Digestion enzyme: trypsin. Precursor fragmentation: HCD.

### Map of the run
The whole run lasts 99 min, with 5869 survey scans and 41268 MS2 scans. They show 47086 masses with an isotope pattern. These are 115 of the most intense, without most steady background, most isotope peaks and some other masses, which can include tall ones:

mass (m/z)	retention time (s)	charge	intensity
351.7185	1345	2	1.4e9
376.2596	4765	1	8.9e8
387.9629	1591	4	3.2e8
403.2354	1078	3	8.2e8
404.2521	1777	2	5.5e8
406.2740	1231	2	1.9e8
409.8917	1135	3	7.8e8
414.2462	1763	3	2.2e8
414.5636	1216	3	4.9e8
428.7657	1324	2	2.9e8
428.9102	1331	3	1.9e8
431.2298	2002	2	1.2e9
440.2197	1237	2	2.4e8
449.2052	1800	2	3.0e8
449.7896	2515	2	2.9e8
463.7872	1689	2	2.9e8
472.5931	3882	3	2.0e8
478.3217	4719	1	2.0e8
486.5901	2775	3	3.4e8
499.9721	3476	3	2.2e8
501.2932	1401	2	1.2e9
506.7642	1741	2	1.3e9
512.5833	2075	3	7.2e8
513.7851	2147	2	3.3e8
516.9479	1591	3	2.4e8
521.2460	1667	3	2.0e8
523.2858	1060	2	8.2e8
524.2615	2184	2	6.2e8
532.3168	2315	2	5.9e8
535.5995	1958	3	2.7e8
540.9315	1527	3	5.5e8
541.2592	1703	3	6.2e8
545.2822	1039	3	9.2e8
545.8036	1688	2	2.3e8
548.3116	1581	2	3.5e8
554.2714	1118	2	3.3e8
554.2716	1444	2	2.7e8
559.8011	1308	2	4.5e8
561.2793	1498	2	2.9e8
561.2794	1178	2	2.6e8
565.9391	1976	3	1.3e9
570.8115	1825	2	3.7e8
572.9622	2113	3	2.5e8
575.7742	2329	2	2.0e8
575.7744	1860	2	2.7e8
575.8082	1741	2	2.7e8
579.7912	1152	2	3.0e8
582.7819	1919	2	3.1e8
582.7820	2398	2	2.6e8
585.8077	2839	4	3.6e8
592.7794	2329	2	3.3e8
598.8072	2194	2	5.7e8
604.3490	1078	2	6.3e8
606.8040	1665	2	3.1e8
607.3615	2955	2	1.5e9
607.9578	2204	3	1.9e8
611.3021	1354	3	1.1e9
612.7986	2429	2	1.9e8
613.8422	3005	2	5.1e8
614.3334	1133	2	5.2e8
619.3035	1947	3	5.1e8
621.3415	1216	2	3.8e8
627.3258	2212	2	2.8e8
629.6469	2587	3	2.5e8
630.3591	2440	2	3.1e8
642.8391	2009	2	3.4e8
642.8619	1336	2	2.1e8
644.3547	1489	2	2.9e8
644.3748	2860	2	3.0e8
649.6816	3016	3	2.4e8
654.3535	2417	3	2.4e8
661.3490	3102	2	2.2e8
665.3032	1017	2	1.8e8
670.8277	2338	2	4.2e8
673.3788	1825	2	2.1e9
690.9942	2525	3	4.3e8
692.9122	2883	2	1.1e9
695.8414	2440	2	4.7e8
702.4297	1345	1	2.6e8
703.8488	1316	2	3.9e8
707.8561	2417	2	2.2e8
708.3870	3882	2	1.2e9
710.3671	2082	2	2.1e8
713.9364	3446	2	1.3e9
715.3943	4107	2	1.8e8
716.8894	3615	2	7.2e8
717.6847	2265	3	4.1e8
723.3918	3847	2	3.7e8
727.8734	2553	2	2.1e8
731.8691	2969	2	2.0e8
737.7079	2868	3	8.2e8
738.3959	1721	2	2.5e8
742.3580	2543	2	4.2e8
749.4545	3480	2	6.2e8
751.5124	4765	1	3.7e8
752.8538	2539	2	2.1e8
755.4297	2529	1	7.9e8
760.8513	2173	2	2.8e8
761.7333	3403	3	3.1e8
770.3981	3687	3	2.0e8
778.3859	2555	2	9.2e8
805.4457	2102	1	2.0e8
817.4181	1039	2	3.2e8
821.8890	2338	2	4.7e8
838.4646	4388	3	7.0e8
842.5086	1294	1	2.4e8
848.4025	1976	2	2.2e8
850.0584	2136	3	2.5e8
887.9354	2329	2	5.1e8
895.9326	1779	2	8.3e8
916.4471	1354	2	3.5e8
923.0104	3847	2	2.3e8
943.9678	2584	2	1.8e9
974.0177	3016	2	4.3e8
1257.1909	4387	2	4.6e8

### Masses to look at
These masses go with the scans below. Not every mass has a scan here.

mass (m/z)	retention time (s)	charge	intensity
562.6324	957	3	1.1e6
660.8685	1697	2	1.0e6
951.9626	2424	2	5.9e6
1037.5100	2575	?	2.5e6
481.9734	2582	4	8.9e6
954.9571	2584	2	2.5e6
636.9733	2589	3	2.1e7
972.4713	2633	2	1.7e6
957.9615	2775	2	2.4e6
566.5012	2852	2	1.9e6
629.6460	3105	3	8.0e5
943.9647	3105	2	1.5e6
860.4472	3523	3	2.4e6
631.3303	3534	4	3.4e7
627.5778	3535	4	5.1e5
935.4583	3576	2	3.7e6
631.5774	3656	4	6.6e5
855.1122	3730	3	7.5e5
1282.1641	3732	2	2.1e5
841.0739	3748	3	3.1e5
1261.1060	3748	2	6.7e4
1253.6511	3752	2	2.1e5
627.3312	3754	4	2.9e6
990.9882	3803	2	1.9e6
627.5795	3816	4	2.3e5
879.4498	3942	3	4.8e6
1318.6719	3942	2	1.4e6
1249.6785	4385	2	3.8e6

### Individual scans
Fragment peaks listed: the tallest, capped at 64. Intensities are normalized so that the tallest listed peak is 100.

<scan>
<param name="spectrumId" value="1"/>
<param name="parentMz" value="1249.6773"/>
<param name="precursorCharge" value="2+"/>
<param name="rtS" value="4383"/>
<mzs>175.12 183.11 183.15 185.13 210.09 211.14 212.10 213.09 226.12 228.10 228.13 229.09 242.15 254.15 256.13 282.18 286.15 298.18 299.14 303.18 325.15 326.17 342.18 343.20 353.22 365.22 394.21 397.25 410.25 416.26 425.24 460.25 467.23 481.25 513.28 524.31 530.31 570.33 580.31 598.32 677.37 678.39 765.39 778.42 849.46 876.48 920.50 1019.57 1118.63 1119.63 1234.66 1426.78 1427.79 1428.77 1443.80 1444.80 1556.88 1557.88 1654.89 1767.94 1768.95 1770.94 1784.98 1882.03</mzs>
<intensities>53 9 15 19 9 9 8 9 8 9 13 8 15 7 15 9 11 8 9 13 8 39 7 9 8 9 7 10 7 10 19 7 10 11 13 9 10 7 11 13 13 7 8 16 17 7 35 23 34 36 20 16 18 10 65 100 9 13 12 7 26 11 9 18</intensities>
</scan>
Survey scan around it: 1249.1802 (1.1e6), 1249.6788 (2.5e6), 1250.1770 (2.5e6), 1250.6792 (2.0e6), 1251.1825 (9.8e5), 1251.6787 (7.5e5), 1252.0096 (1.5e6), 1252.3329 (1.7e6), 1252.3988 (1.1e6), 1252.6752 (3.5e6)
Possible sequences:
#1 PVAISASSNLNLLGFGINAKNNQR - 0.50
#2 SIHSKMNTLANRFPAVNSLIQR via the M+1 peak - 0.15
#3 something unlisted - 0.35
Interpreted peaks, taking the likeliest candidate: 175.12: y1 | 286.15: y2-NH3 | 303.18: y2 | 342.18: NLN internal | 343.20: AISA internal | 1427.79: y13-NH3 | 1444.80: y13 | 1768.95: b18

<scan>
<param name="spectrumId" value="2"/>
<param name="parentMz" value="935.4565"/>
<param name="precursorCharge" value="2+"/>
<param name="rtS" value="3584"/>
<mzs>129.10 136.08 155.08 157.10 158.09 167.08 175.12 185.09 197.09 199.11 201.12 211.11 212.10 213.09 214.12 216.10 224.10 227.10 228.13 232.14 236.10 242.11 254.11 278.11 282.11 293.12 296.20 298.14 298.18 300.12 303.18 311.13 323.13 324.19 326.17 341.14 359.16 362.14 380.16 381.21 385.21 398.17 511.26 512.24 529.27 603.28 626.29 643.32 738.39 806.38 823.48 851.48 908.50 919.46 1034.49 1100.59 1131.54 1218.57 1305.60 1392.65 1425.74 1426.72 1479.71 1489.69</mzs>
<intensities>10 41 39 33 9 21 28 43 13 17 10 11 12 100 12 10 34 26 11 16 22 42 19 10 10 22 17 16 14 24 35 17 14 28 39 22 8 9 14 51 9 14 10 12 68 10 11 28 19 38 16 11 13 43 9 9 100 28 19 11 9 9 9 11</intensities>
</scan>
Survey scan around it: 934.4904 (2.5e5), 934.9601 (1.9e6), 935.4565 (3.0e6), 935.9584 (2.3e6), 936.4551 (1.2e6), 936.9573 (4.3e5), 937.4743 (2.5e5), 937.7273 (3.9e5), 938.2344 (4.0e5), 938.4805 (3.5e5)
Possible sequences:
#1 LN[-17.0265]IGPSSSPDIYNPEAGR - 0.65
#2 something unlisted - 0.35
Interpreted peaks: 136.08: Y immonium | 155.08: GP internal | 157.10: PS-CO internal | 158.09: y1-NH3 | 167.08: PS-H2O internal | 175.12: y1 | 185.09: PS internal | 199.11: PE-CO internal | 211.11: b2 | 212.10: NP internal | 213.09: PD internal | 224.10: GPS-H2O internal | 227.10: PE internal | 232.14: y2 | 242.11: GPS internal | 278.11: YN internal | 282.11: SPD-H2O internal | 296.20: a3 | 298.14: PEA internal | 300.12: SPD internal | 303.18: y3 | 323.13: NPE-H2O internal | 324.19: b3 | 326.17: PDI internal | 341.14: NPE internal | 359.16: PSSS internal | 381.21: b4 | 511.26: y5-H2O | 512.24: y5-NH3 | 529.27: y5 | 603.28: PDIYN internal | 626.29: y6-NH3 | 643.32: y6 | 806.38: y7 | 919.46: y8 | 1034.49: y9 | 1131.54: y10 | 1218.57: y11 | 1305.60: y12 | 1392.65: y13 | 1489.69: y14

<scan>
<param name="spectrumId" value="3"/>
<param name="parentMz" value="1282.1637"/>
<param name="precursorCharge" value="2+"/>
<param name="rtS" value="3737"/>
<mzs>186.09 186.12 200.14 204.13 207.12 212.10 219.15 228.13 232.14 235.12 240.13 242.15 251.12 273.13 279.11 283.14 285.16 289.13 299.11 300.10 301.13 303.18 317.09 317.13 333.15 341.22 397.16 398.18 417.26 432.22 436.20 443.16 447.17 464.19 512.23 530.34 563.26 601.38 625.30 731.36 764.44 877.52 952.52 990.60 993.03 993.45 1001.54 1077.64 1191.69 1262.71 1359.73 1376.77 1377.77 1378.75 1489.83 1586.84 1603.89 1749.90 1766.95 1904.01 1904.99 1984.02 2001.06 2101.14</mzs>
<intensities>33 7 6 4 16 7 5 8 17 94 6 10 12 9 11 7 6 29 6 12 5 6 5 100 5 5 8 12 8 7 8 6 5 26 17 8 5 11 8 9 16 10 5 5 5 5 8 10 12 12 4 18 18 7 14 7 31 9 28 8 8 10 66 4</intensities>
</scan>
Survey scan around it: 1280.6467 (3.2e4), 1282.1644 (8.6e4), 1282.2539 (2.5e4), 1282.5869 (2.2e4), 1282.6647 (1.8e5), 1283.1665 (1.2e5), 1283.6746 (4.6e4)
Possible sequences:
#1 NAMFVPHYNLNANSIIYALK[+57.0215]GR - 0.35
#2 NAMFVPHYNLNANSILYALK[+57.0215]GR - 0.35
#3 something unlisted - 0.30
Interpreted peaks, taking the likeliest candidate: 186.09: b2 | 200.14: NL-CO internal | 207.12: PH-CO internal | 228.13: NL internal | 232.14: y2 | 235.12: PH internal | 251.12: MF-CO internal | 273.13: HY-CO internal | 279.11: MF internal | 289.13: a3 | 299.11: b3-H2O | 300.10: b3-NH3 | 301.13: HY internal | 317.13: b3 | 398.18: PHY internal | 417.26: y3 | 436.20: a4 | 447.17: b4-NH3 | 464.19: b4 | 512.23: PHYN internal | 530.34: y4 | 563.26: b5 | 601.38: y5 | 625.30: PHYNL internal | 764.44: y6 | 877.52: y7 | 952.52: y16 2+ | 990.60: y8 | 1077.64: y9 | 1191.69: y10 | 1262.71: y11 | 1359.73: y12-NH3 | 1376.77: y12 | 1377.77: y12 13C | 1489.83: y13 | 1586.84: y14-NH3 | 1603.89: y14 | 1749.90: y15-NH3 | 1766.95: y15 | 1904.01: y16 | 1984.02: y17-NH3 | 2001.06: y17

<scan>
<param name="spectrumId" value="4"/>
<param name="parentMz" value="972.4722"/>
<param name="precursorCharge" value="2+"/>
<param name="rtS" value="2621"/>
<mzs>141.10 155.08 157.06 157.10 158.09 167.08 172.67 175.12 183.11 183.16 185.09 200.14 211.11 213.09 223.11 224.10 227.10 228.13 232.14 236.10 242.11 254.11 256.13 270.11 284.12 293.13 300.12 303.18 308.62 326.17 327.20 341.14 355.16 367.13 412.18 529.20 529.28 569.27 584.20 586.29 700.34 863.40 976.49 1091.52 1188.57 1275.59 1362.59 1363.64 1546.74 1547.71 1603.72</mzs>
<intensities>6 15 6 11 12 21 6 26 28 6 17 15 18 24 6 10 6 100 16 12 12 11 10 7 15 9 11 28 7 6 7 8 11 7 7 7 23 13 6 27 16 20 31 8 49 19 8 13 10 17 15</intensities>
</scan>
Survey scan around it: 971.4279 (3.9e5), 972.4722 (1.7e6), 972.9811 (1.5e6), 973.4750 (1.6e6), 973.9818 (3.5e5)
Possible sequences:
#1 LNIGPSSSPDIYNPE[+57.0215]AGR - 0.70
#2 something unlisted - 0.30
Interpreted peaks: 155.08: GP internal | 157.10: PS-CO internal | 158.09: y1-NH3 | 167.08: PS-H2O internal | 175.12: y1 | 185.09: PS internal | 200.14: a2 | 211.11: b2-NH3 | 213.09: PD internal | 224.10: GPS-H2O internal | 228.13: b2 | 232.14: y2 | 242.11: GPS internal | 256.13: PE[+57.0215]-CO internal | 284.12: PE[+57.0215] internal | 300.12: SPD internal | 303.18: y3 | 326.17: PDI internal | 355.16: PE[+57.0215]A internal | 569.27: y5-NH3 | 586.29: y5 | 700.34: y6 | 863.40: y7 | 976.49: y8 | 1091.52: y9 | 1188.57: y10 | 1275.59: y11 | 1546.74: y14 | 1603.72: y15

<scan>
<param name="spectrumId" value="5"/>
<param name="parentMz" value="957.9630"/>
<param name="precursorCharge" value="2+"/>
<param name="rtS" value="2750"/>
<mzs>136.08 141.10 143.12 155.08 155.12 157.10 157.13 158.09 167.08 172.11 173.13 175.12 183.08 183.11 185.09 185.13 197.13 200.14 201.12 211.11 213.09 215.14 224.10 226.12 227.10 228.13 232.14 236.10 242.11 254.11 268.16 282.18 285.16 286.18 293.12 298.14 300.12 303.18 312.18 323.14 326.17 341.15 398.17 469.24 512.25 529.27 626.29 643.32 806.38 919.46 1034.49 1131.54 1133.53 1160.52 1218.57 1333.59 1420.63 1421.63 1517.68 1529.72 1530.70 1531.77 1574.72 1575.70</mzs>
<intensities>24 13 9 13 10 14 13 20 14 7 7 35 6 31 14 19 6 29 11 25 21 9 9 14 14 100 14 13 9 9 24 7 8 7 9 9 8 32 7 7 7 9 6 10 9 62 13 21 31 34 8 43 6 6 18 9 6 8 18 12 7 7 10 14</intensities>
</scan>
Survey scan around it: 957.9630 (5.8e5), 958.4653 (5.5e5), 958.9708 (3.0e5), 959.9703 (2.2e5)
Possible sequences:
#1 LNIGPSS[+27.9949]SPDIYNPEAGR - 0.85
#2 LNIGPS[+27.9949]SSPDIYNPEAGR - 0.05
Interpreted peaks, taking the likeliest candidate: 136.08: Y immonium | 155.08: GP internal | 157.10: PS-CO internal | 158.09: y1-NH3 | 167.08: PS-H2O internal | 175.12: y1 | 185.09: PS internal | 200.14: a2 | 211.11: b2-NH3 | 213.09: PD internal | 224.10: GPS-H2O internal | 227.10: PE internal | 228.13: b2 | 232.14: y2 | 242.11: GPS internal | 268.16: IGP internal | 285.16: NIG internal | 298.14: PEA internal | 300.12: PSS[+27.9949] internal | 303.18: y3 | 323.14: NPE-H2O internal | 326.17: PDI internal | 341.15: NPE internal | 512.25: y5-NH3 | 529.27: y5 | 626.29: y6-NH3 | 643.32: y6 | 806.38: y7 | 919.46: y8 | 1034.49: y9 | 1131.54: y10 | 1218.57: y11 | 1333.59: y12 | 1420.63: y13 | 1421.63: y13 13C | 1517.68: y14 | 1574.72: y15

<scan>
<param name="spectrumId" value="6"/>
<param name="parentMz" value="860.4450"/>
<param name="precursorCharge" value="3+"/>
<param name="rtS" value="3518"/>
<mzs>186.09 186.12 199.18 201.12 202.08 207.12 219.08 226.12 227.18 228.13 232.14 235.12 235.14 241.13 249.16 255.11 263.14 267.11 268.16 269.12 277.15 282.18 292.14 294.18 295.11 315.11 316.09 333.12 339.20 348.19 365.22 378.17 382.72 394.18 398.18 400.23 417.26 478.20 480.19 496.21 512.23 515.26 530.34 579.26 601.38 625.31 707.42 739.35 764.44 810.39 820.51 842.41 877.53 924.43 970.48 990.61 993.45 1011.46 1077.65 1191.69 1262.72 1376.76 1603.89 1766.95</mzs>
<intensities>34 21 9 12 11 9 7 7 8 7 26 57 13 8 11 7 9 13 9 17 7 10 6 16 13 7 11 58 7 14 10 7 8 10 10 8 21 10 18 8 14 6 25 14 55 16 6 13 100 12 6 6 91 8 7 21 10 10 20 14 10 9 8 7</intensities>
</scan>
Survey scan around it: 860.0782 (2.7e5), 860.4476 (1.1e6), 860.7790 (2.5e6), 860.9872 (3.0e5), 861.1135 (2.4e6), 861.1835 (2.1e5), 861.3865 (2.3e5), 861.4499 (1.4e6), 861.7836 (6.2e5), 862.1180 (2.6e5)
Possible sequences:
#1 NAM[+15.9949]FVPHYNLNANSIIYALK[+57.0215]GR - 0.35
#2 NAM[+15.9949]FVPHYNLNANSILYALK[+57.0215]GR - 0.35
#3 something unlisted - 0.30
Interpreted peaks, taking the likeliest candidate: 186.09: b2 | 199.18: II-CO internal | 201.12: SI internal | 202.08: NS internal | 207.12: PH-CO internal | 219.08: AM[+15.9949] internal | 227.18: II internal | 228.13: NL internal | 232.14: y2 | 235.12: PH internal | 249.16: IY-CO internal | 267.11: M[+15.9949]F-CO internal | 269.12: b3-CH4SO | 277.15: IY internal | 295.11: M[+15.9949]F internal | 315.11: b3-H2O | 316.09: b3-NH3 | 333.12: b3 | 348.19: IYA internal | 382.72: y6 2+ | 398.18: b7-H2O 2+ | 400.23: y3-NH3 | 417.26: y3 | 480.19: b4 | 512.23: PHYN internal | 515.26: b5-CH4SO | 530.34: y4 | 579.26: b5 | 601.38: y5 | 625.31: PHYNL internal | 739.35: PHYNLN internal | 764.44: y6 | 877.53: y7 | 990.61: y8 | 1077.65: y9 | 1191.69: y10 | 1262.72: y11 | 1376.76: y12 | 1603.89: y14 | 1766.95: y15

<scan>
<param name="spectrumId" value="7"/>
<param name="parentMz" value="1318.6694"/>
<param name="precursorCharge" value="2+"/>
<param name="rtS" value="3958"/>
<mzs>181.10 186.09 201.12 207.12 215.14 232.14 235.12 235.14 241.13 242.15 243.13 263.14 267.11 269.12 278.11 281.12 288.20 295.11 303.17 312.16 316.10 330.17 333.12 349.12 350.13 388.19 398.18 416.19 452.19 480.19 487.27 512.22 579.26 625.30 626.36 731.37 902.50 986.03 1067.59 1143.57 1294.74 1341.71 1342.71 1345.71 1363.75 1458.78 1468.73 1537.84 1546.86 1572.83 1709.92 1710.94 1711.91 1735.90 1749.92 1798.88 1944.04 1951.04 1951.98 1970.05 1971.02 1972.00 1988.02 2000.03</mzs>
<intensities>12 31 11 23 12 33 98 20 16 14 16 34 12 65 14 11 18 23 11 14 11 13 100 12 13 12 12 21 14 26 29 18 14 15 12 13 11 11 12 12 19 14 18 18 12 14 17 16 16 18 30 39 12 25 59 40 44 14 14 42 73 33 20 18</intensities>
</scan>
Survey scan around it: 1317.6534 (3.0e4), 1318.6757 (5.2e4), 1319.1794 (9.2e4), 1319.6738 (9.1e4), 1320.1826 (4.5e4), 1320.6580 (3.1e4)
Possible sequences: unknown

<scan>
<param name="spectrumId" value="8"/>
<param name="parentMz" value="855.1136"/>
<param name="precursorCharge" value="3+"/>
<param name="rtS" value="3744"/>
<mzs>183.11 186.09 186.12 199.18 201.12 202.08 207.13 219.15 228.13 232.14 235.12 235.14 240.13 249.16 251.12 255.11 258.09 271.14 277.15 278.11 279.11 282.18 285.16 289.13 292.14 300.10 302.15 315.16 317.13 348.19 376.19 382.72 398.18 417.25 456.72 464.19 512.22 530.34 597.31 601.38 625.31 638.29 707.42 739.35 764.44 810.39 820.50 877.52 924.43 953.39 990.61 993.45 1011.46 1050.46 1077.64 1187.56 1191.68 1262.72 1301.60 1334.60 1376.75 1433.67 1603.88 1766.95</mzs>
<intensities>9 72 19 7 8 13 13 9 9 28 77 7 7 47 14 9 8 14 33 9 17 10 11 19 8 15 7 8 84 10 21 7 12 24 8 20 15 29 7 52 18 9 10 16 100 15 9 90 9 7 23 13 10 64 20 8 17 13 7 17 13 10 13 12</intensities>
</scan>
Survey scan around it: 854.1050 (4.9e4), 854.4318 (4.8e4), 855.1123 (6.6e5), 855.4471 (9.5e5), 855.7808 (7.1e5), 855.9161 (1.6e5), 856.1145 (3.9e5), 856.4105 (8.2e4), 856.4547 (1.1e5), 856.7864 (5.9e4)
Possible sequences:
#1 NAMFVPHYNLNANSIIYALK[+57.0215]GR - 0.35
#2 NAMFVPHYNLNANSILYALK[+57.0215]GR - 0.35
#3 something unlisted - 0.30
Interpreted peaks, taking the likeliest candidate: 183.11: SI-H2O internal | 186.09: b2 | 201.12: SI internal | 202.08: NS internal | 228.13: NL internal | 232.14: y2 | 235.12: PH internal | 249.16: IY-CO internal | 251.12: MF-CO internal | 277.15: IY internal | 278.11: YN internal | 279.11: MF internal | 289.13: a3 | 300.10: b3-NH3 | 315.16: NSI internal | 317.13: b3 | 348.19: IYA internal | 382.72: y6 2+ | 398.18: PHY internal | 417.25: y3 | 464.19: b4 | 512.22: PHYN internal | 530.34: y4 | 601.38: y5 | 625.31: PHYNL internal | 739.35: PHYNLN internal | 764.44: y6 | 877.52: y7 | 990.61: y8 | 1077.64: y9 | 1187.56: b10 | 1191.68: y10 | 1262.72: y11 | 1301.60: b11 | 1376.75: y12 | 1603.88: y14 | 1766.95: y15

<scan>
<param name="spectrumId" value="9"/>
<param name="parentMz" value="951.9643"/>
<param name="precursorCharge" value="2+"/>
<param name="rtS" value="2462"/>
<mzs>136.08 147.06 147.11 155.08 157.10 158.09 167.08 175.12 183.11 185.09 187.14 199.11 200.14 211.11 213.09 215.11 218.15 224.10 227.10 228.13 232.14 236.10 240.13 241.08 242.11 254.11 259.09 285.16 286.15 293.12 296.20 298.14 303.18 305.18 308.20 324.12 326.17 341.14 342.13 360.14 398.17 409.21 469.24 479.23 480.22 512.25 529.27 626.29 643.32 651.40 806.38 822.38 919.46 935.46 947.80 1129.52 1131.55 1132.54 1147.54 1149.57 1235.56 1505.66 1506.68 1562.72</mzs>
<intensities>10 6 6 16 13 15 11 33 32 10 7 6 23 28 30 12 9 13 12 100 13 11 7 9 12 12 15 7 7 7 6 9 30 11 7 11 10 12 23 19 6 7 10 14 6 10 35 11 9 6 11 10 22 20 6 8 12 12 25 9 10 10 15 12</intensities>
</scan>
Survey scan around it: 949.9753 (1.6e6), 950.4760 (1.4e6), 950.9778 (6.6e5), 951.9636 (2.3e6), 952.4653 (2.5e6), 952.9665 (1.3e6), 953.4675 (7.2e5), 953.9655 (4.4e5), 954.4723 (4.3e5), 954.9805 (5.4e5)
Compared with scan 5, the neutral mass is about 12.00 Da lighter. Recurring here: scan 5's b2, y1, y2, y3, y5, y6, y7 and y8. Shifted by that mass: that scan's y15 to 1562.72.
Possible sequences:
#1 LNIGPSSSP[+15.9949]DIYNPEAGR - 0.65
#2 LNIGP[+15.9949]SSSPDIYNPEAGR - 0.05
#3 something unlisted - 0.30
Interpreted peaks, taking the likeliest candidate: 136.08: Y immonium | 155.08: GP internal | 157.10: PS-CO internal | 158.09: y1-NH3 | 167.08: PS-H2O internal | 175.12: y1 | 185.09: PS internal | 199.11: PE-CO internal | 200.14: a2 | 211.11: b2-NH3 | 215.11: y2-NH3 | 224.10: GPS-H2O internal | 227.10: PE internal | 228.13: b2 | 232.14: y2 | 242.11: GPS internal | 285.16: NIG internal | 286.15: y3-NH3 | 298.14: PEA internal | 303.18: y3 | 341.14: NPE internal | 512.25: y5-NH3 | 529.27: y5 | 626.29: y6-NH3 | 643.32: y6 | 806.38: y7 | 919.46: y8 | 1129.52: y10-H2O | 1147.54: y10 | 1562.72: y15

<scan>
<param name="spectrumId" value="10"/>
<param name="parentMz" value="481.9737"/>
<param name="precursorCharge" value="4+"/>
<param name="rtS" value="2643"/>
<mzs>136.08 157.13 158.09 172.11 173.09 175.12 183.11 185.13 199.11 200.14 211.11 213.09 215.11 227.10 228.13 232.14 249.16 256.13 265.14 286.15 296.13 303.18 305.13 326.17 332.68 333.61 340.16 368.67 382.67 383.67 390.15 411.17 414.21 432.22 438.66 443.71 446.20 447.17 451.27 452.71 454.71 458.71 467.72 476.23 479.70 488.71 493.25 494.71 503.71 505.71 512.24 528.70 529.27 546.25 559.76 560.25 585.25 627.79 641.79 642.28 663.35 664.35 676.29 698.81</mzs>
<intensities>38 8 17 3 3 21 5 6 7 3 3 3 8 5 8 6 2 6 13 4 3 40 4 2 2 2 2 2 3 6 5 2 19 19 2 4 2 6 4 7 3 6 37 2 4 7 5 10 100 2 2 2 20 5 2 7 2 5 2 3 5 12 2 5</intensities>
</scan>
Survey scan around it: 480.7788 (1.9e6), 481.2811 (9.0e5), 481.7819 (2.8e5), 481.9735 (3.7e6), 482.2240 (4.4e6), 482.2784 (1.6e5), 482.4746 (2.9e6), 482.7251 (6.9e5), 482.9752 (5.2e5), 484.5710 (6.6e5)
Possible sequences:
#1 LNIGPSSSPDIYNPEAGR with a calcium ion in place of two protons (+37.947 Da); the site is not settled - 0.40
#2 something unlisted - 0.60
Interpreted peaks: 136.08: Y immonium | 158.09: y1-NH3 | 175.12: y1 | 199.11: PE-CO internal | 200.14: a2 | 211.11: b2-NH3 | 215.11: y2-NH3 | 227.10: PE internal | 228.13: b2 | 232.14: y2 | 256.13: y5-H2O 2+ | 265.14: y5 2+ | 286.15: y3-NH3 | 303.18: y3 | 414.21: y4-H2O | 432.22: y4 | 529.27: y5 | 585.25: y10 2+

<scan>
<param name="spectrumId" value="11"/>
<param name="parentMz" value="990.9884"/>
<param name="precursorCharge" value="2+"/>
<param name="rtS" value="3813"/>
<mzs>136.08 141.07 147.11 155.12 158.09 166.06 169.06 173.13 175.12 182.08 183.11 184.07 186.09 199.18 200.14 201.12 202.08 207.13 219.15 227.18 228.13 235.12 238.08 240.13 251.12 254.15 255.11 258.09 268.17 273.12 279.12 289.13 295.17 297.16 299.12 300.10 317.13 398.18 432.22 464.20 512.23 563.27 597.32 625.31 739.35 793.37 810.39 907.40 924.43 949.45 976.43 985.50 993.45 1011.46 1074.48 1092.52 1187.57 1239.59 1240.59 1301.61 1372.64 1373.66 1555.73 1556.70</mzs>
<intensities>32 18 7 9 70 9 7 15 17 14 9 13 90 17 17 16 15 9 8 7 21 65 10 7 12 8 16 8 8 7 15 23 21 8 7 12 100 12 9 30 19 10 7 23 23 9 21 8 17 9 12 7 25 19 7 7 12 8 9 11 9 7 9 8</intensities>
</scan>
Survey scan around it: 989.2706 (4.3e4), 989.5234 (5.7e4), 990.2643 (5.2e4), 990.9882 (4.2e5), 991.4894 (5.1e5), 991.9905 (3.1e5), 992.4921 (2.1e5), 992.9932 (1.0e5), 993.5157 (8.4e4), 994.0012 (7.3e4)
Possible sequences:
#1 NAMFVPHYNLNANSIIY - 0.50
#2 NAMFVPHYNLNANSILY - 0.50
Interpreted peaks, taking the likeliest candidate: 136.08: Y immonium | 158.09: a2 | 169.06: b2-NH3 | 173.13: SI-CO internal | 182.08: y1 | 183.11: SI-H2O internal | 184.07: NS-H2O internal | 186.09: b2 | 199.18: II-CO internal | 200.14: NL-CO internal | 201.12: SI internal | 202.08: NS internal | 207.13: PH-CO internal | 227.18: II internal | 228.13: NL internal | 235.12: PH internal | 251.12: MF-CO internal | 255.11: ANS-H2O internal | 273.12: ANS internal | 279.12: MF internal | 289.13: a3 | 295.17: y2 | 299.12: b3-H2O | 300.10: b3-NH3 | 317.13: b3 | 398.18: PHY internal | 464.20: b4 | 512.23: PHYN internal | 563.27: b5 | 625.31: PHYNL internal | 739.35: PHYNLN internal | 1074.48: b9 | 1187.57: b10 | 1301.61: b11 | 1372.64: b12 | 1556.70: b14-NH3

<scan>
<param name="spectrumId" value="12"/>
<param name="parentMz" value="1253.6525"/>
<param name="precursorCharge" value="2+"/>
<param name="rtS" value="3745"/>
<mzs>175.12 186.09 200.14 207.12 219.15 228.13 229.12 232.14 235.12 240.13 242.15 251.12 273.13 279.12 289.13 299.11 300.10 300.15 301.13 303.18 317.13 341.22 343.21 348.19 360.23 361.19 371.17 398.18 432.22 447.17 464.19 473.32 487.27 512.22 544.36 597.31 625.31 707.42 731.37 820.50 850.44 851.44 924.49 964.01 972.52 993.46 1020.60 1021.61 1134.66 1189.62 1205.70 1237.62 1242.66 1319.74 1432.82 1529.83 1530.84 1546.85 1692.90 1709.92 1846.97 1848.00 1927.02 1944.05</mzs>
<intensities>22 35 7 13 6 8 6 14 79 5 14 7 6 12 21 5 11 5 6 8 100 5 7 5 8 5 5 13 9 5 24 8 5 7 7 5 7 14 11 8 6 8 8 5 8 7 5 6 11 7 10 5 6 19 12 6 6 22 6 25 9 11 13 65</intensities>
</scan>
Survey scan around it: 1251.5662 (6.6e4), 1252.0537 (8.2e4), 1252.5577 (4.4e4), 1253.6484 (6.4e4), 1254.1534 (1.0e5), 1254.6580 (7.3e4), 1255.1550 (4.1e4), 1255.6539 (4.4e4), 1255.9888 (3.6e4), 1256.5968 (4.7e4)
Possible sequences:
#1 NAMFVPHYNLNANSIIYALKGR - 0.50
#2 NAMFVPHYNLNANSILYALKGR - 0.50
Interpreted peaks, taking the likeliest candidate: 175.12: y1 | 186.09: b2 | 200.14: NL-CO internal | 207.12: PH-CO internal | 228.13: NL internal | 232.14: y2 | 235.12: PH internal | 251.12: MF-CO internal | 273.13: HY-CO internal | 279.12: MF internal | 289.13: a3 | 299.11: b3-H2O | 300.10: b3-NH3 | 301.13: HY internal | 317.13: b3 | 343.21: y3-NH3 | 348.19: IYA internal | 360.23: y3 | 398.18: PHY internal | 447.17: b4-NH3 | 464.19: b4 | 473.32: y4 | 512.22: PHYN internal | 544.36: y5 | 625.31: PHYNL internal | 707.42: y6 | 820.50: y7 | 964.01: y17-NH3 2+ | 972.52: y17 2+ | 1134.66: y10 | 1205.70: y11 | 1319.74: y12 | 1432.82: y13 | 1529.83: y14-NH3 | 1530.84: y14-NH3 13C | 1546.85: y14 | 1692.90: y15-NH3 | 1709.92: y15 | 1846.97: y16 | 1927.02: y17-NH3 | 1944.05: y17

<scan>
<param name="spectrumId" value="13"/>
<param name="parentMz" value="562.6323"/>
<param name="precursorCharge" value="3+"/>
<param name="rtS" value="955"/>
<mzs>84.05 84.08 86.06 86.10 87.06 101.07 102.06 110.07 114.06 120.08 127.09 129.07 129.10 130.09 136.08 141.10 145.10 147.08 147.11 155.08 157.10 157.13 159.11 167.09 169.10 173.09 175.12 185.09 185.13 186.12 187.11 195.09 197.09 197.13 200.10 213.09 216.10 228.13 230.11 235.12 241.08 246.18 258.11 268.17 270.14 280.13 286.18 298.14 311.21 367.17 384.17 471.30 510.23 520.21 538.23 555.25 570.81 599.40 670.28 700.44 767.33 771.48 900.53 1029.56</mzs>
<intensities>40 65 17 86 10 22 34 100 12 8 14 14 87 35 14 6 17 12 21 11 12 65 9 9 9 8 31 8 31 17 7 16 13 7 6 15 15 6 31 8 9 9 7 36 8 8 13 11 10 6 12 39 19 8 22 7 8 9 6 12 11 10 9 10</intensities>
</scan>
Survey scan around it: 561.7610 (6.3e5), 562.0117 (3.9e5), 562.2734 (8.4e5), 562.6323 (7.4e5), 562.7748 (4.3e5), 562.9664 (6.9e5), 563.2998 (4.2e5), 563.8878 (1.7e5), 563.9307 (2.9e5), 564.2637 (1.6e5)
Possible sequences:
#1 [+42.0106]-ATTNVQEEATKPAKR - 0.99
Interpreted peaks: 84.05: E-H2O immonium | 84.08: K-NH3 immonium | 86.06: a1 | 87.06: N immonium | 101.07: Q immonium | 102.06: E immonium | 114.06: b1 | 175.12: y1 | 187.11: a2 | 197.09: b2-H2O | 298.14: b3-H2O | 471.30: y4 | 570.81: y10-NH3 2+ | 599.40: y5 | 700.44: y6 | 771.48: y7 | 900.53: y8 | 1029.56: y9

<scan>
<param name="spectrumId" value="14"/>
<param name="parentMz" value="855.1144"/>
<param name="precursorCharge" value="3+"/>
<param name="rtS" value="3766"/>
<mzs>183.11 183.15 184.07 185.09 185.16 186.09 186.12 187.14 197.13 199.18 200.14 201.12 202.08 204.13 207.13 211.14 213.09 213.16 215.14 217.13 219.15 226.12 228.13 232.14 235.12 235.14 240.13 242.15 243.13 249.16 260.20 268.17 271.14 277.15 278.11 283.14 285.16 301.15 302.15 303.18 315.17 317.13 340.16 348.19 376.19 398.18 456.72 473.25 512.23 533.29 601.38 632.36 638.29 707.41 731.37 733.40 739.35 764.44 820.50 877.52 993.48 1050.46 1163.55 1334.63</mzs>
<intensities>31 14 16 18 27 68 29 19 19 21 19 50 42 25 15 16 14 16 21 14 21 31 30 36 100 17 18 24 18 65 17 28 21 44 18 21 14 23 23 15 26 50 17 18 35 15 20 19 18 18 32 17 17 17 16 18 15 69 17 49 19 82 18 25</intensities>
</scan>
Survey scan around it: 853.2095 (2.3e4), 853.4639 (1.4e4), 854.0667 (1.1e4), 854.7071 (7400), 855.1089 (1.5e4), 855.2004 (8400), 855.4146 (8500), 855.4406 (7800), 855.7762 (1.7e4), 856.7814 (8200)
Possible sequences:
#1 NAMFVPHYNLNANSIIYALK[+57.0215]GR - 0.20
#2 NAMFVPHYNLNANSILYALK[+57.0215]GR - 0.20
#3 something unlisted - 0.60
Interpreted peaks, taking the likeliest candidate: 186.09: b2 | 232.14: y2 | 317.13: b3 | 601.38: y5 | 764.44: y6 | 877.52: y7

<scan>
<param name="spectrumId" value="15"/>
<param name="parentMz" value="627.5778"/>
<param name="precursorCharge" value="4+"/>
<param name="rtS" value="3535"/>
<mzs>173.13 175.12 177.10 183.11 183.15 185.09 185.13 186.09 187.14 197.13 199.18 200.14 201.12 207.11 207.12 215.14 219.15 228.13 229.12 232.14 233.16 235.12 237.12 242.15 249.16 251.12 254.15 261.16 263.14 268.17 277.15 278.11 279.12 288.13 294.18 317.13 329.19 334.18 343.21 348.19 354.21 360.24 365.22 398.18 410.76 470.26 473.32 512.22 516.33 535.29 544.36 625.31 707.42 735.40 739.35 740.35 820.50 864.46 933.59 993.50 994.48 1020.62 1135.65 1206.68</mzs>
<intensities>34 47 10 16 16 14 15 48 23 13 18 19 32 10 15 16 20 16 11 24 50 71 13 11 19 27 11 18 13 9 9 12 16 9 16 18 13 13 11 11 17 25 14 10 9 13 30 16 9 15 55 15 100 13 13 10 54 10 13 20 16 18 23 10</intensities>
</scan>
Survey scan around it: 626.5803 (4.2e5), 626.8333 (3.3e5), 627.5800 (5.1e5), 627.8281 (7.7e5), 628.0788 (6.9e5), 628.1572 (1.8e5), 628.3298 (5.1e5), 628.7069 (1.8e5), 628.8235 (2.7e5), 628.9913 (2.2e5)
Possible sequences:
#1 NAMFVPHYNLNAN[+0.9840]SIIYALKGR - 0.50
#2 NAMFVPHYNLNAN[+0.9840]SILYALKGR - 0.50
Interpreted peaks, taking the likeliest candidate: 175.12: y1 | 186.09: b2 | 232.14: y2 | 317.13: b3 | 343.21: y3-NH3 | 348.19: IYA internal | 354.21: y6 2+ | 360.24: y3 | 398.18: PHY internal | 410.76: y7 2+ | 473.32: y4 | 512.22: PHYN internal | 544.36: y5 | 625.31: PHYNL internal | 707.42: y6 | 739.35: PHYNLN internal | 820.50: y7 | 933.59: y8 | 1020.62: y9 | 1135.65: y10 | 1206.68: y11

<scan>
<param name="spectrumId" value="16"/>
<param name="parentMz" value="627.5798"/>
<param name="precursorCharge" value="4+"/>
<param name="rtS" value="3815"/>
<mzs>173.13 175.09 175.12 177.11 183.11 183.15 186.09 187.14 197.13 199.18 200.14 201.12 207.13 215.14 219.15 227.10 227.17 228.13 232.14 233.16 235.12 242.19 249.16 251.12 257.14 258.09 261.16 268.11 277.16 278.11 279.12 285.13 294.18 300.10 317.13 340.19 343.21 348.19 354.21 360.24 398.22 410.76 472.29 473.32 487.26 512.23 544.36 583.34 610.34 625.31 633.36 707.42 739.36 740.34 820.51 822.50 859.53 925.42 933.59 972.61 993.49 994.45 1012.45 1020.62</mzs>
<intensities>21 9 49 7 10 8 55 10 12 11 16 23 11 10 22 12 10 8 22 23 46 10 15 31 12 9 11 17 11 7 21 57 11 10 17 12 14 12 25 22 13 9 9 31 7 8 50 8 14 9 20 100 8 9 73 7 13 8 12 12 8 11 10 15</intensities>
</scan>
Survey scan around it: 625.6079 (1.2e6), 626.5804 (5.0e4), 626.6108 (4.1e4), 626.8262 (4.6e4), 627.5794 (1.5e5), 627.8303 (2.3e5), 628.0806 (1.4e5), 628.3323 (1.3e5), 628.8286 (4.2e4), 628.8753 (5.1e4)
Possible sequences:
#1 NAMFVPHYNLNANSIIYALKGR via the M+1 peak - 0.45
#2 NAMFVPHYNLN[+0.9840]ANSIIYALKGR - 0.10
#3 NAMFVPHYN[+0.9840]LNANSIIYALKGR - 0.10
#4 NAMFVPHYNLNAN[+0.9840]SIIYALKGR - 0.10
#5 something unlisted - 0.25
Interpreted peaks, taking the likeliest candidate: 173.13: SI-CO internal | 175.12: y1 | 183.11: SI-H2O internal | 186.09: b2 | 197.13: VP internal | 199.18: II-CO internal | 200.14: NL-CO internal | 201.12: SI internal | 227.17: II internal | 228.13: NL internal | 232.14: y2 | 235.12: PH internal | 242.19: LK internal | 249.16: IY-CO internal | 251.12: MF-CO internal | 277.16: IY internal | 278.11: YN internal | 279.12: MF internal | 300.10: b3-NH3 | 317.13: b3 | 343.21: y3-NH3 | 348.19: IYA internal | 354.21: y6 2+ | 360.24: y3 | 410.76: y7 2+ | 473.32: y4 | 512.23: PHYN internal | 544.36: y5 | 625.31: PHYNL internal | 707.42: y6 | 739.36: PHYNLN internal | 820.51: y7 | 933.59: y8 | 1020.62: y9

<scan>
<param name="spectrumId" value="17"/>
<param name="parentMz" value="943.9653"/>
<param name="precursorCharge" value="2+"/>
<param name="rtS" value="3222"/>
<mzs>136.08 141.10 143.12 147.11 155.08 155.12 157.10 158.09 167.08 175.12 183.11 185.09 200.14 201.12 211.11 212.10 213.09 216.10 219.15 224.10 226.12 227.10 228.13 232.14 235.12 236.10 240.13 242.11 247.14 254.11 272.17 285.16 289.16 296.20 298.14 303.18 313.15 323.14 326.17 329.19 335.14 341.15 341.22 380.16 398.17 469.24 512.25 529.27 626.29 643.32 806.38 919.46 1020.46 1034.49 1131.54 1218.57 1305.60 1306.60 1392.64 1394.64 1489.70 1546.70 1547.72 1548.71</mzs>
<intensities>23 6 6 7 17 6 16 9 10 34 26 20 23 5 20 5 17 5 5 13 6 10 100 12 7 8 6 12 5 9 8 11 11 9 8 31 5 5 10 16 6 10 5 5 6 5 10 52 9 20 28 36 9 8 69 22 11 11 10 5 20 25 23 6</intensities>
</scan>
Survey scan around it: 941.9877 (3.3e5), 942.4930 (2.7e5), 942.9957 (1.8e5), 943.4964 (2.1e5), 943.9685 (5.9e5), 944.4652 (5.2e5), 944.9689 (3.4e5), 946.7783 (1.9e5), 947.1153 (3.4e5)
Relative to scan 5, this peptide measures about 28.00 Da lighter. Recurring here: that scan's y3, y5, y6, y7, y8, y9, y10 and y11. Shifted by that mass: scan 5's y12 to 1305.60, y13 to 1392.64, y14 to 1489.70, y15 to 1546.70.
Possible sequences:
#1 LNIGPSSSPDIYNPEAGR - 0.99
Interpreted peaks: 136.08: Y immonium | 155.08: GP internal | 157.10: PS-CO internal | 158.09: y1-NH3 | 167.08: PS-H2O internal | 175.12: y1 | 185.09: PS internal | 200.14: a2 | 211.11: b2-NH3 | 212.10: NP internal | 213.09: PD internal | 224.10: GPS-H2O internal | 227.10: PE internal | 228.13: b2 | 232.14: y2 | 242.11: GPS internal | 285.16: NIG internal | 298.14: PEA internal | 303.18: y3 | 323.14: NPE-H2O internal | 326.17: PDI internal | 341.15: NPE internal | 341.22: b3 | 512.25: y5-NH3 | 529.27: y5 | 626.29: y6-NH3 | 643.32: y6 | 806.38: y7 | 919.46: y8 | 1034.49: y9 | 1131.54: y10 | 1218.57: y11 | 1305.60: y12 | 1306.60: y12 13C | 1392.64: y13 | 1489.70: y14 | 1546.70: y15

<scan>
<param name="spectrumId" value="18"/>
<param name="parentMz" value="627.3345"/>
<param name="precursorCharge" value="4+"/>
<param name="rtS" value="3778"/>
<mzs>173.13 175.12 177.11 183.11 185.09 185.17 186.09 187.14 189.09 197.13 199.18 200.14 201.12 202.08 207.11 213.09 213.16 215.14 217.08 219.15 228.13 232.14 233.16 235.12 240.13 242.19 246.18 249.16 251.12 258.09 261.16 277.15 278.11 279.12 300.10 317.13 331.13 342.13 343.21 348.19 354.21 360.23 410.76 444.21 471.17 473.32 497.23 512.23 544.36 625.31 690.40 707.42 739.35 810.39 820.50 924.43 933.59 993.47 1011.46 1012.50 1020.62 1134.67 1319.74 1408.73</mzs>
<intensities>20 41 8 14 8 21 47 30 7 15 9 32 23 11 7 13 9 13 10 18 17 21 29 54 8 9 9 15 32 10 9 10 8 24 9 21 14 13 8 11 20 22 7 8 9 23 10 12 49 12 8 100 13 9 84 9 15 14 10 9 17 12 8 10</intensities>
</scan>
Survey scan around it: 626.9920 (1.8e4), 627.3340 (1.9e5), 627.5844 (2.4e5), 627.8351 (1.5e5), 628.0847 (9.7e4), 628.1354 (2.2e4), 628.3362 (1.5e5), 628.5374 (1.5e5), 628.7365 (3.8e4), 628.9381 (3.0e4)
Possible sequences:
#1 NAMFVPHYNLNANSIIYALKGR - 0.45
#2 NAMFVPHYNLNANSILYALKGR - 0.45
Interpreted peaks, taking the likeliest candidate: 173.13: SI-CO internal | 175.12: y1 | 183.11: SI-H2O internal | 186.09: b2 | 197.13: VP internal | 200.14: NL-CO internal | 201.12: SI internal | 202.08: NS internal | 228.13: NL internal | 232.14: y2 | 235.12: PH internal | 242.19: LK internal | 249.16: IY-CO internal | 251.12: MF-CO internal | 277.15: IY internal | 278.11: YN internal | 279.12: MF internal | 300.10: b3-NH3 | 317.13: b3 | 343.21: y3-NH3 | 348.19: IYA internal | 354.21: y6 2+ | 360.23: y3 | 410.76: y7 2+ | 473.32: y4 | 512.23: PHYN internal | 544.36: y5 | 625.31: PHYNL internal | 690.40: y6-NH3 | 707.42: y6 | 739.35: PHYNLN internal | 820.50: y7 | 933.59: y8 | 1020.62: y9 | 1134.67: y10 | 1319.74: y12

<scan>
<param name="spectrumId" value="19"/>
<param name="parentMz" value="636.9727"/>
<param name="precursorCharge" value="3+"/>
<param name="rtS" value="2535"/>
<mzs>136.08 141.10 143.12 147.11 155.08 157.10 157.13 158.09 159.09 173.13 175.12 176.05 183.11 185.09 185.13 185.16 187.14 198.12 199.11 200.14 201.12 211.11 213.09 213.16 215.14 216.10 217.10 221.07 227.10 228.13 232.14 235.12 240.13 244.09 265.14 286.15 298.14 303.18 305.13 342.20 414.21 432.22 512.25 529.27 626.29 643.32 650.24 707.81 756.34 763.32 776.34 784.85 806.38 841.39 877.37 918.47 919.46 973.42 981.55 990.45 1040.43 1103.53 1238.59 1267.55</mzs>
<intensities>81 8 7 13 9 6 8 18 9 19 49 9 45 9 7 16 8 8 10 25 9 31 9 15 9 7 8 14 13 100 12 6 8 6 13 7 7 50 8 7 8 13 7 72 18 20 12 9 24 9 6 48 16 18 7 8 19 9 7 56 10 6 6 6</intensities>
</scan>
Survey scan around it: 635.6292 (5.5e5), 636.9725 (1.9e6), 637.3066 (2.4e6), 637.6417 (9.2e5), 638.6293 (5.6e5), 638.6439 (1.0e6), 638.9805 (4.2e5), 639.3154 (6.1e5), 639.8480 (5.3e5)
Against scan 17, the neutral mass is about 21.98 Da heavier. The peaks in common include that scan's b2, y1, y2, y3, y5, y6, y7 and y8.
Possible sequences:
#1 LNIGPSSSPDIYNPEAGR plus a sodium ion in place of a proton (+21.982 Da), site not determined - 0.90
Interpreted peaks: 136.08: Y immonium | 155.08: GP internal | 157.10: PS-CO internal | 158.09: y1-NH3 | 175.12: y1 | 185.09: PS internal | 199.11: PE-CO internal | 200.14: a2 | 211.11: b2-NH3 | 227.10: PE internal | 228.13: b2 | 232.14: y2 | 265.14: y5 2+ | 286.15: y3-NH3 | 298.14: PEA internal | 303.18: y3 | 414.21: y4-H2O | 432.22: y4 | 512.25: y5-NH3 | 529.27: y5 | 626.29: y6-NH3 | 643.32: y6 | 707.81: y13 2+ | 756.34: y14 2+ | 776.34: y15-NH3 2+ | 784.85: y15 2+ | 806.38: y7 | 841.39: y16 2+ | 919.46: y8 | 973.42: b10-NH3 | 990.45: b10 | 1103.53: b11

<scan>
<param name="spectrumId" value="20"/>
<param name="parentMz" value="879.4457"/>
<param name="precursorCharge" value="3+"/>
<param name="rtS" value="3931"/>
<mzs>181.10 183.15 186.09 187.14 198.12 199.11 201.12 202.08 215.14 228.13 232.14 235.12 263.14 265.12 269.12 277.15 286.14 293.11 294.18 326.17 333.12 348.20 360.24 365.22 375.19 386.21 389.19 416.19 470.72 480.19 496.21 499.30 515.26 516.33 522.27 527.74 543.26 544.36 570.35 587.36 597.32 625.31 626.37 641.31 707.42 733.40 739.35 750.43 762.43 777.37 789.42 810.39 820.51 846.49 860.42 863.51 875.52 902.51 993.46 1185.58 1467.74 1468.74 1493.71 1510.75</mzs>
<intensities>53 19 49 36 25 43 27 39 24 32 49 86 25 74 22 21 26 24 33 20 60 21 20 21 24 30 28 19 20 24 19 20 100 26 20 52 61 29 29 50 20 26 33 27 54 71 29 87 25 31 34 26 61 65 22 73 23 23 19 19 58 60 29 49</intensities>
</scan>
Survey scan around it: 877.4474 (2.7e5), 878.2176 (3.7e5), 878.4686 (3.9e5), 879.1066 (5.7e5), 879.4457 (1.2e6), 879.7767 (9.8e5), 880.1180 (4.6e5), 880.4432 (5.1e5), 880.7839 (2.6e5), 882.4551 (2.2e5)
Possible sequences: unassigned

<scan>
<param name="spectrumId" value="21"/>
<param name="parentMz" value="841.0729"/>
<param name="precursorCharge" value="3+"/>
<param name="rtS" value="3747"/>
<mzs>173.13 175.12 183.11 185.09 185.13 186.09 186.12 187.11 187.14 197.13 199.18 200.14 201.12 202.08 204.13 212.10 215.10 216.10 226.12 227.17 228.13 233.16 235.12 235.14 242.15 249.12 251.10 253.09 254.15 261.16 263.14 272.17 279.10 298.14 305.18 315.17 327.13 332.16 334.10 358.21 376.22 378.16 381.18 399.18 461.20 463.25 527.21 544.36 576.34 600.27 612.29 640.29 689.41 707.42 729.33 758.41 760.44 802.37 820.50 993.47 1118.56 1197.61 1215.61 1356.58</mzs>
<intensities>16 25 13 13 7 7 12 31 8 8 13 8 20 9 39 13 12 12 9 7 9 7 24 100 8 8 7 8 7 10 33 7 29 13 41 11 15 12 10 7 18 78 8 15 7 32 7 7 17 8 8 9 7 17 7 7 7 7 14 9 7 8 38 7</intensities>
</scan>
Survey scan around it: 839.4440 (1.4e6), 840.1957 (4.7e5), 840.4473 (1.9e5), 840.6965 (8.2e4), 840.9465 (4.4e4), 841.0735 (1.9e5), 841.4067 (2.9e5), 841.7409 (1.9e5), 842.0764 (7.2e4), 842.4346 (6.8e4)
Possible sequences:
#1 VYDVTTFLDDHPGGDEALLSATGK - 0.90
Interpreted peaks: 173.13: VT-CO internal | 183.11: VT-H2O internal | 185.13: AL internal | 186.12: y2-H2O | 187.11: y2-NH3 | 199.18: LL-CO internal | 201.12: VT internal | 204.13: y2 | 212.10: PGG internal | 215.10: DV internal | 227.17: LL internal | 233.16: FL-CO internal | 235.12: HP internal | 235.14: a2 | 249.12: TF internal | 251.10: YD-CO internal | 253.09: DH internal | 261.16: FL internal | 263.14: b2 | 279.10: YD internal | 305.18: y3 | 327.13: PGGD internal | 358.21: y4-H2O | 376.22: y4 | 378.16: b3 | 463.25: y5 | 527.21: PGGDEA internal | 576.34: y6 | 689.41: y7 | 1118.56: y12 | 1197.61: y13-H2O | 1215.61: y13

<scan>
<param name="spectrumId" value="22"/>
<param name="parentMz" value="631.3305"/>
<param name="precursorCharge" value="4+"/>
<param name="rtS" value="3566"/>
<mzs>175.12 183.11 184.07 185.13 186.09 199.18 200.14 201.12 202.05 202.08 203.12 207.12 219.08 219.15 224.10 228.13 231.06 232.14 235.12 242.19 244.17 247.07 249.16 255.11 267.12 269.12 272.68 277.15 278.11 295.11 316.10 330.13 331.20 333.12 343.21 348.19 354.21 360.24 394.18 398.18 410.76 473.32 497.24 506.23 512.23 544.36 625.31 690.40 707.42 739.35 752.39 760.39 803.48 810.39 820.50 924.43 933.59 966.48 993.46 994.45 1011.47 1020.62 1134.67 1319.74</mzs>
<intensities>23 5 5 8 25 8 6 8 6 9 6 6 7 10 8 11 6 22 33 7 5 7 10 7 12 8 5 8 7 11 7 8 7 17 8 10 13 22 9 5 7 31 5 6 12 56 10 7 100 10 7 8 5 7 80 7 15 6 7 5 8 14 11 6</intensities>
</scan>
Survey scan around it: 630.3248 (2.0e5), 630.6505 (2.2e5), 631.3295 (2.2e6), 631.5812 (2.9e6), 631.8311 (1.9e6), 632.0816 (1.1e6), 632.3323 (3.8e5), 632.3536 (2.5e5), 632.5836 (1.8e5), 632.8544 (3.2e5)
Possible sequences:
#1 NAM[+15.9949]FVPHYNLNANSIIYALKGR - 0.50
#2 NAM[+15.9949]FVPHYNLNANSILYALKGR - 0.50
Interpreted peaks, taking the likeliest candidate: 175.12: y1 | 183.11: SI-H2O internal | 184.07: NS-H2O internal | 185.13: AL internal | 186.09: b2 | 200.14: NL-CO internal | 201.12: SI internal | 202.08: NS internal | 207.12: PH-CO internal | 219.08: AM[+15.9949] internal | 228.13: NL internal | 232.14: y2 | 235.12: PH internal | 242.19: LK internal | 249.16: IY-CO internal | 267.12: M[+15.9949]F-CO internal | 269.12: b3-CH4SO | 272.68: y5 2+ | 277.15: IY internal | 278.11: YN internal | 295.11: M[+15.9949]F internal | 316.10: b3-NH3 | 333.12: b3 | 343.21: y3-NH3 | 348.19: IYA internal | 354.21: y6 2+ | 360.24: y3 | 394.18: M[+15.9949]FV internal | 398.18: b7-H2O 2+ | 410.76: y7 2+ | 473.32: y4 | 512.23: PHYN internal | 544.36: y5 | 625.31: PHYNL internal | 690.40: y6-NH3 | 707.42: y6 | 739.35: PHYNLN internal | 803.48: y7-NH3 | 820.50: y7 | 933.59: y8 | 1020.62: y9 | 1134.67: y10 | 1319.74: y12

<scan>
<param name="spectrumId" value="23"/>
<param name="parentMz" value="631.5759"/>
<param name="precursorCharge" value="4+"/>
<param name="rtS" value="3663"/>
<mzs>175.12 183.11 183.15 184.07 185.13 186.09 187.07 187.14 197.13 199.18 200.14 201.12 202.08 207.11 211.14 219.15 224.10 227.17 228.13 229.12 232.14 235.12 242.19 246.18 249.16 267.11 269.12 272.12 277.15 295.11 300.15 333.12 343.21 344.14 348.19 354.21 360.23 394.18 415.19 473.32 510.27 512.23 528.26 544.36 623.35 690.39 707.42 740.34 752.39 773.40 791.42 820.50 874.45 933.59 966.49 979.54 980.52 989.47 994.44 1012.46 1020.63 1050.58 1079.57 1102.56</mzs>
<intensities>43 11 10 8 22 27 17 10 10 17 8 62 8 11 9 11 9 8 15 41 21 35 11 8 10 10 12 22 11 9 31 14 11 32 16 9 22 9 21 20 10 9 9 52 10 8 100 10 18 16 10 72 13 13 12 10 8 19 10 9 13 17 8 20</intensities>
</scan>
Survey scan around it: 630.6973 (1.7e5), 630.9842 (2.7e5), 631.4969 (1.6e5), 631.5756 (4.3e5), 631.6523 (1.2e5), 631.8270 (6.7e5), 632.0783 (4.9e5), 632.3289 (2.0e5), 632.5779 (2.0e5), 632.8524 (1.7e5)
Possible sequences:
#1 NAM[+15.9949]FVPHYNLN[+0.9840]ANSIIYALKGR - 0.25
#2 NAM[+15.9949]FVPHYNLN[+0.9840]ANSILYALKGR - 0.25
#3 NAM[+15.9949]FVPHYN[+0.9840]LNANSIIYALKGR - 0.25
#4 NAM[+15.9949]FVPHYNLNAN[+0.9840]SIIYALKGR - 0.15
Interpreted peaks, taking the likeliest candidate: 175.12: y1 | 186.09: b2 | 232.14: y2 | 269.12: b3-CH4SO | 300.15: LN[+0.9840]A internal | 333.12: b3 | 343.21: y3-NH3 | 348.19: IYA internal | 354.21: y6 2+ | 360.23: y3 | 394.18: M[+15.9949]FV internal | 473.32: y4 | 512.23: PHYN internal | 544.36: y5 | 690.39: y6-NH3 | 707.42: y6 | 820.50: y7 | 933.59: y8 | 1020.63: y9

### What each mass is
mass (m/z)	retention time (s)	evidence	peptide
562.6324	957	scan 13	[+42.0106]-ATTNVQEEATKPAKR
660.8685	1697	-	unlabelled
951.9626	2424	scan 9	LNIGPSSSP[+15.9949]DIYNPEAGR (uncertain)
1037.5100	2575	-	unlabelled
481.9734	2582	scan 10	LNIGPSSSPDIYNPEAGR, carrying a calcium ion in place of two protons (+37.947 Da) at an undetermined site (only a guess)
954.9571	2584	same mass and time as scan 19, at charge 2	LNIGPSSSPDIYNPEAGR and a sodium ion in place of a proton (+21.982 Da), position not fixed by the fragments
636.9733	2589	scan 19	LNIGPSSSPDIYNPEAGR and a sodium ion in place of a proton (+21.982 Da), position not fixed by the fragments
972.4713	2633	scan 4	LNIGPSSSPDIYNPE[+57.0215]AGR (uncertain)
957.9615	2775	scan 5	LNIGPSS[+27.9949]SPDIYNPEAGR (site uncertain)
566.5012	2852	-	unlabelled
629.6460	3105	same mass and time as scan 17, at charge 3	LNIGPSSSPDIYNPEAGR
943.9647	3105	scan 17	LNIGPSSSPDIYNPEAGR
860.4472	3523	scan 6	NAM[+15.9949]FVPHYNLNANSIIYALK[+57.0215]GR (only a guess)
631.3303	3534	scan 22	NAM[+15.9949]FVPHYNLNANSIIYALKGR (I or L uncertain)
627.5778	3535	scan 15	NAMFVPHYNLNAN[+0.9840]SIIYALKGR (I or L uncertain)
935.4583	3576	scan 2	LN[-17.0265]IGPSSSPDIYNPEAGR (uncertain)
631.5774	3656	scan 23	NAM[+15.9949]FVPHYNLN[+0.9840]ANSIIYALKGR (site uncertain)
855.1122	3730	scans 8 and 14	NAMFVPHYNLNANSIIYALK[+57.0215]GR (only a guess)
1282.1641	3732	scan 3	NAMFVPHYNLNANSIIYALK[+57.0215]GR (only a guess)
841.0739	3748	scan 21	VYDVTTFLDDHPGGDEALLSATGK
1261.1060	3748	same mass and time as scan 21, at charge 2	VYDVTTFLDDHPGGDEALLSATGK
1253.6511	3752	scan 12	NAMFVPHYNLNANSIIYALKGR (I or L uncertain)
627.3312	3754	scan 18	NAMFVPHYNLNANSIIYALKGR (I or L uncertain)
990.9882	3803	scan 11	NAMFVPHYNLNANSIIY (I or L uncertain)
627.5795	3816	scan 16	NAMFVPHYNLNANSIIYALKGR via the M+1 peak (only a guess)
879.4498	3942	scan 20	unlabelled
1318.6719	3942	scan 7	unlabelled
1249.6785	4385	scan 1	PVAISASSNLNLLGFGINAKNNQR (only a guess)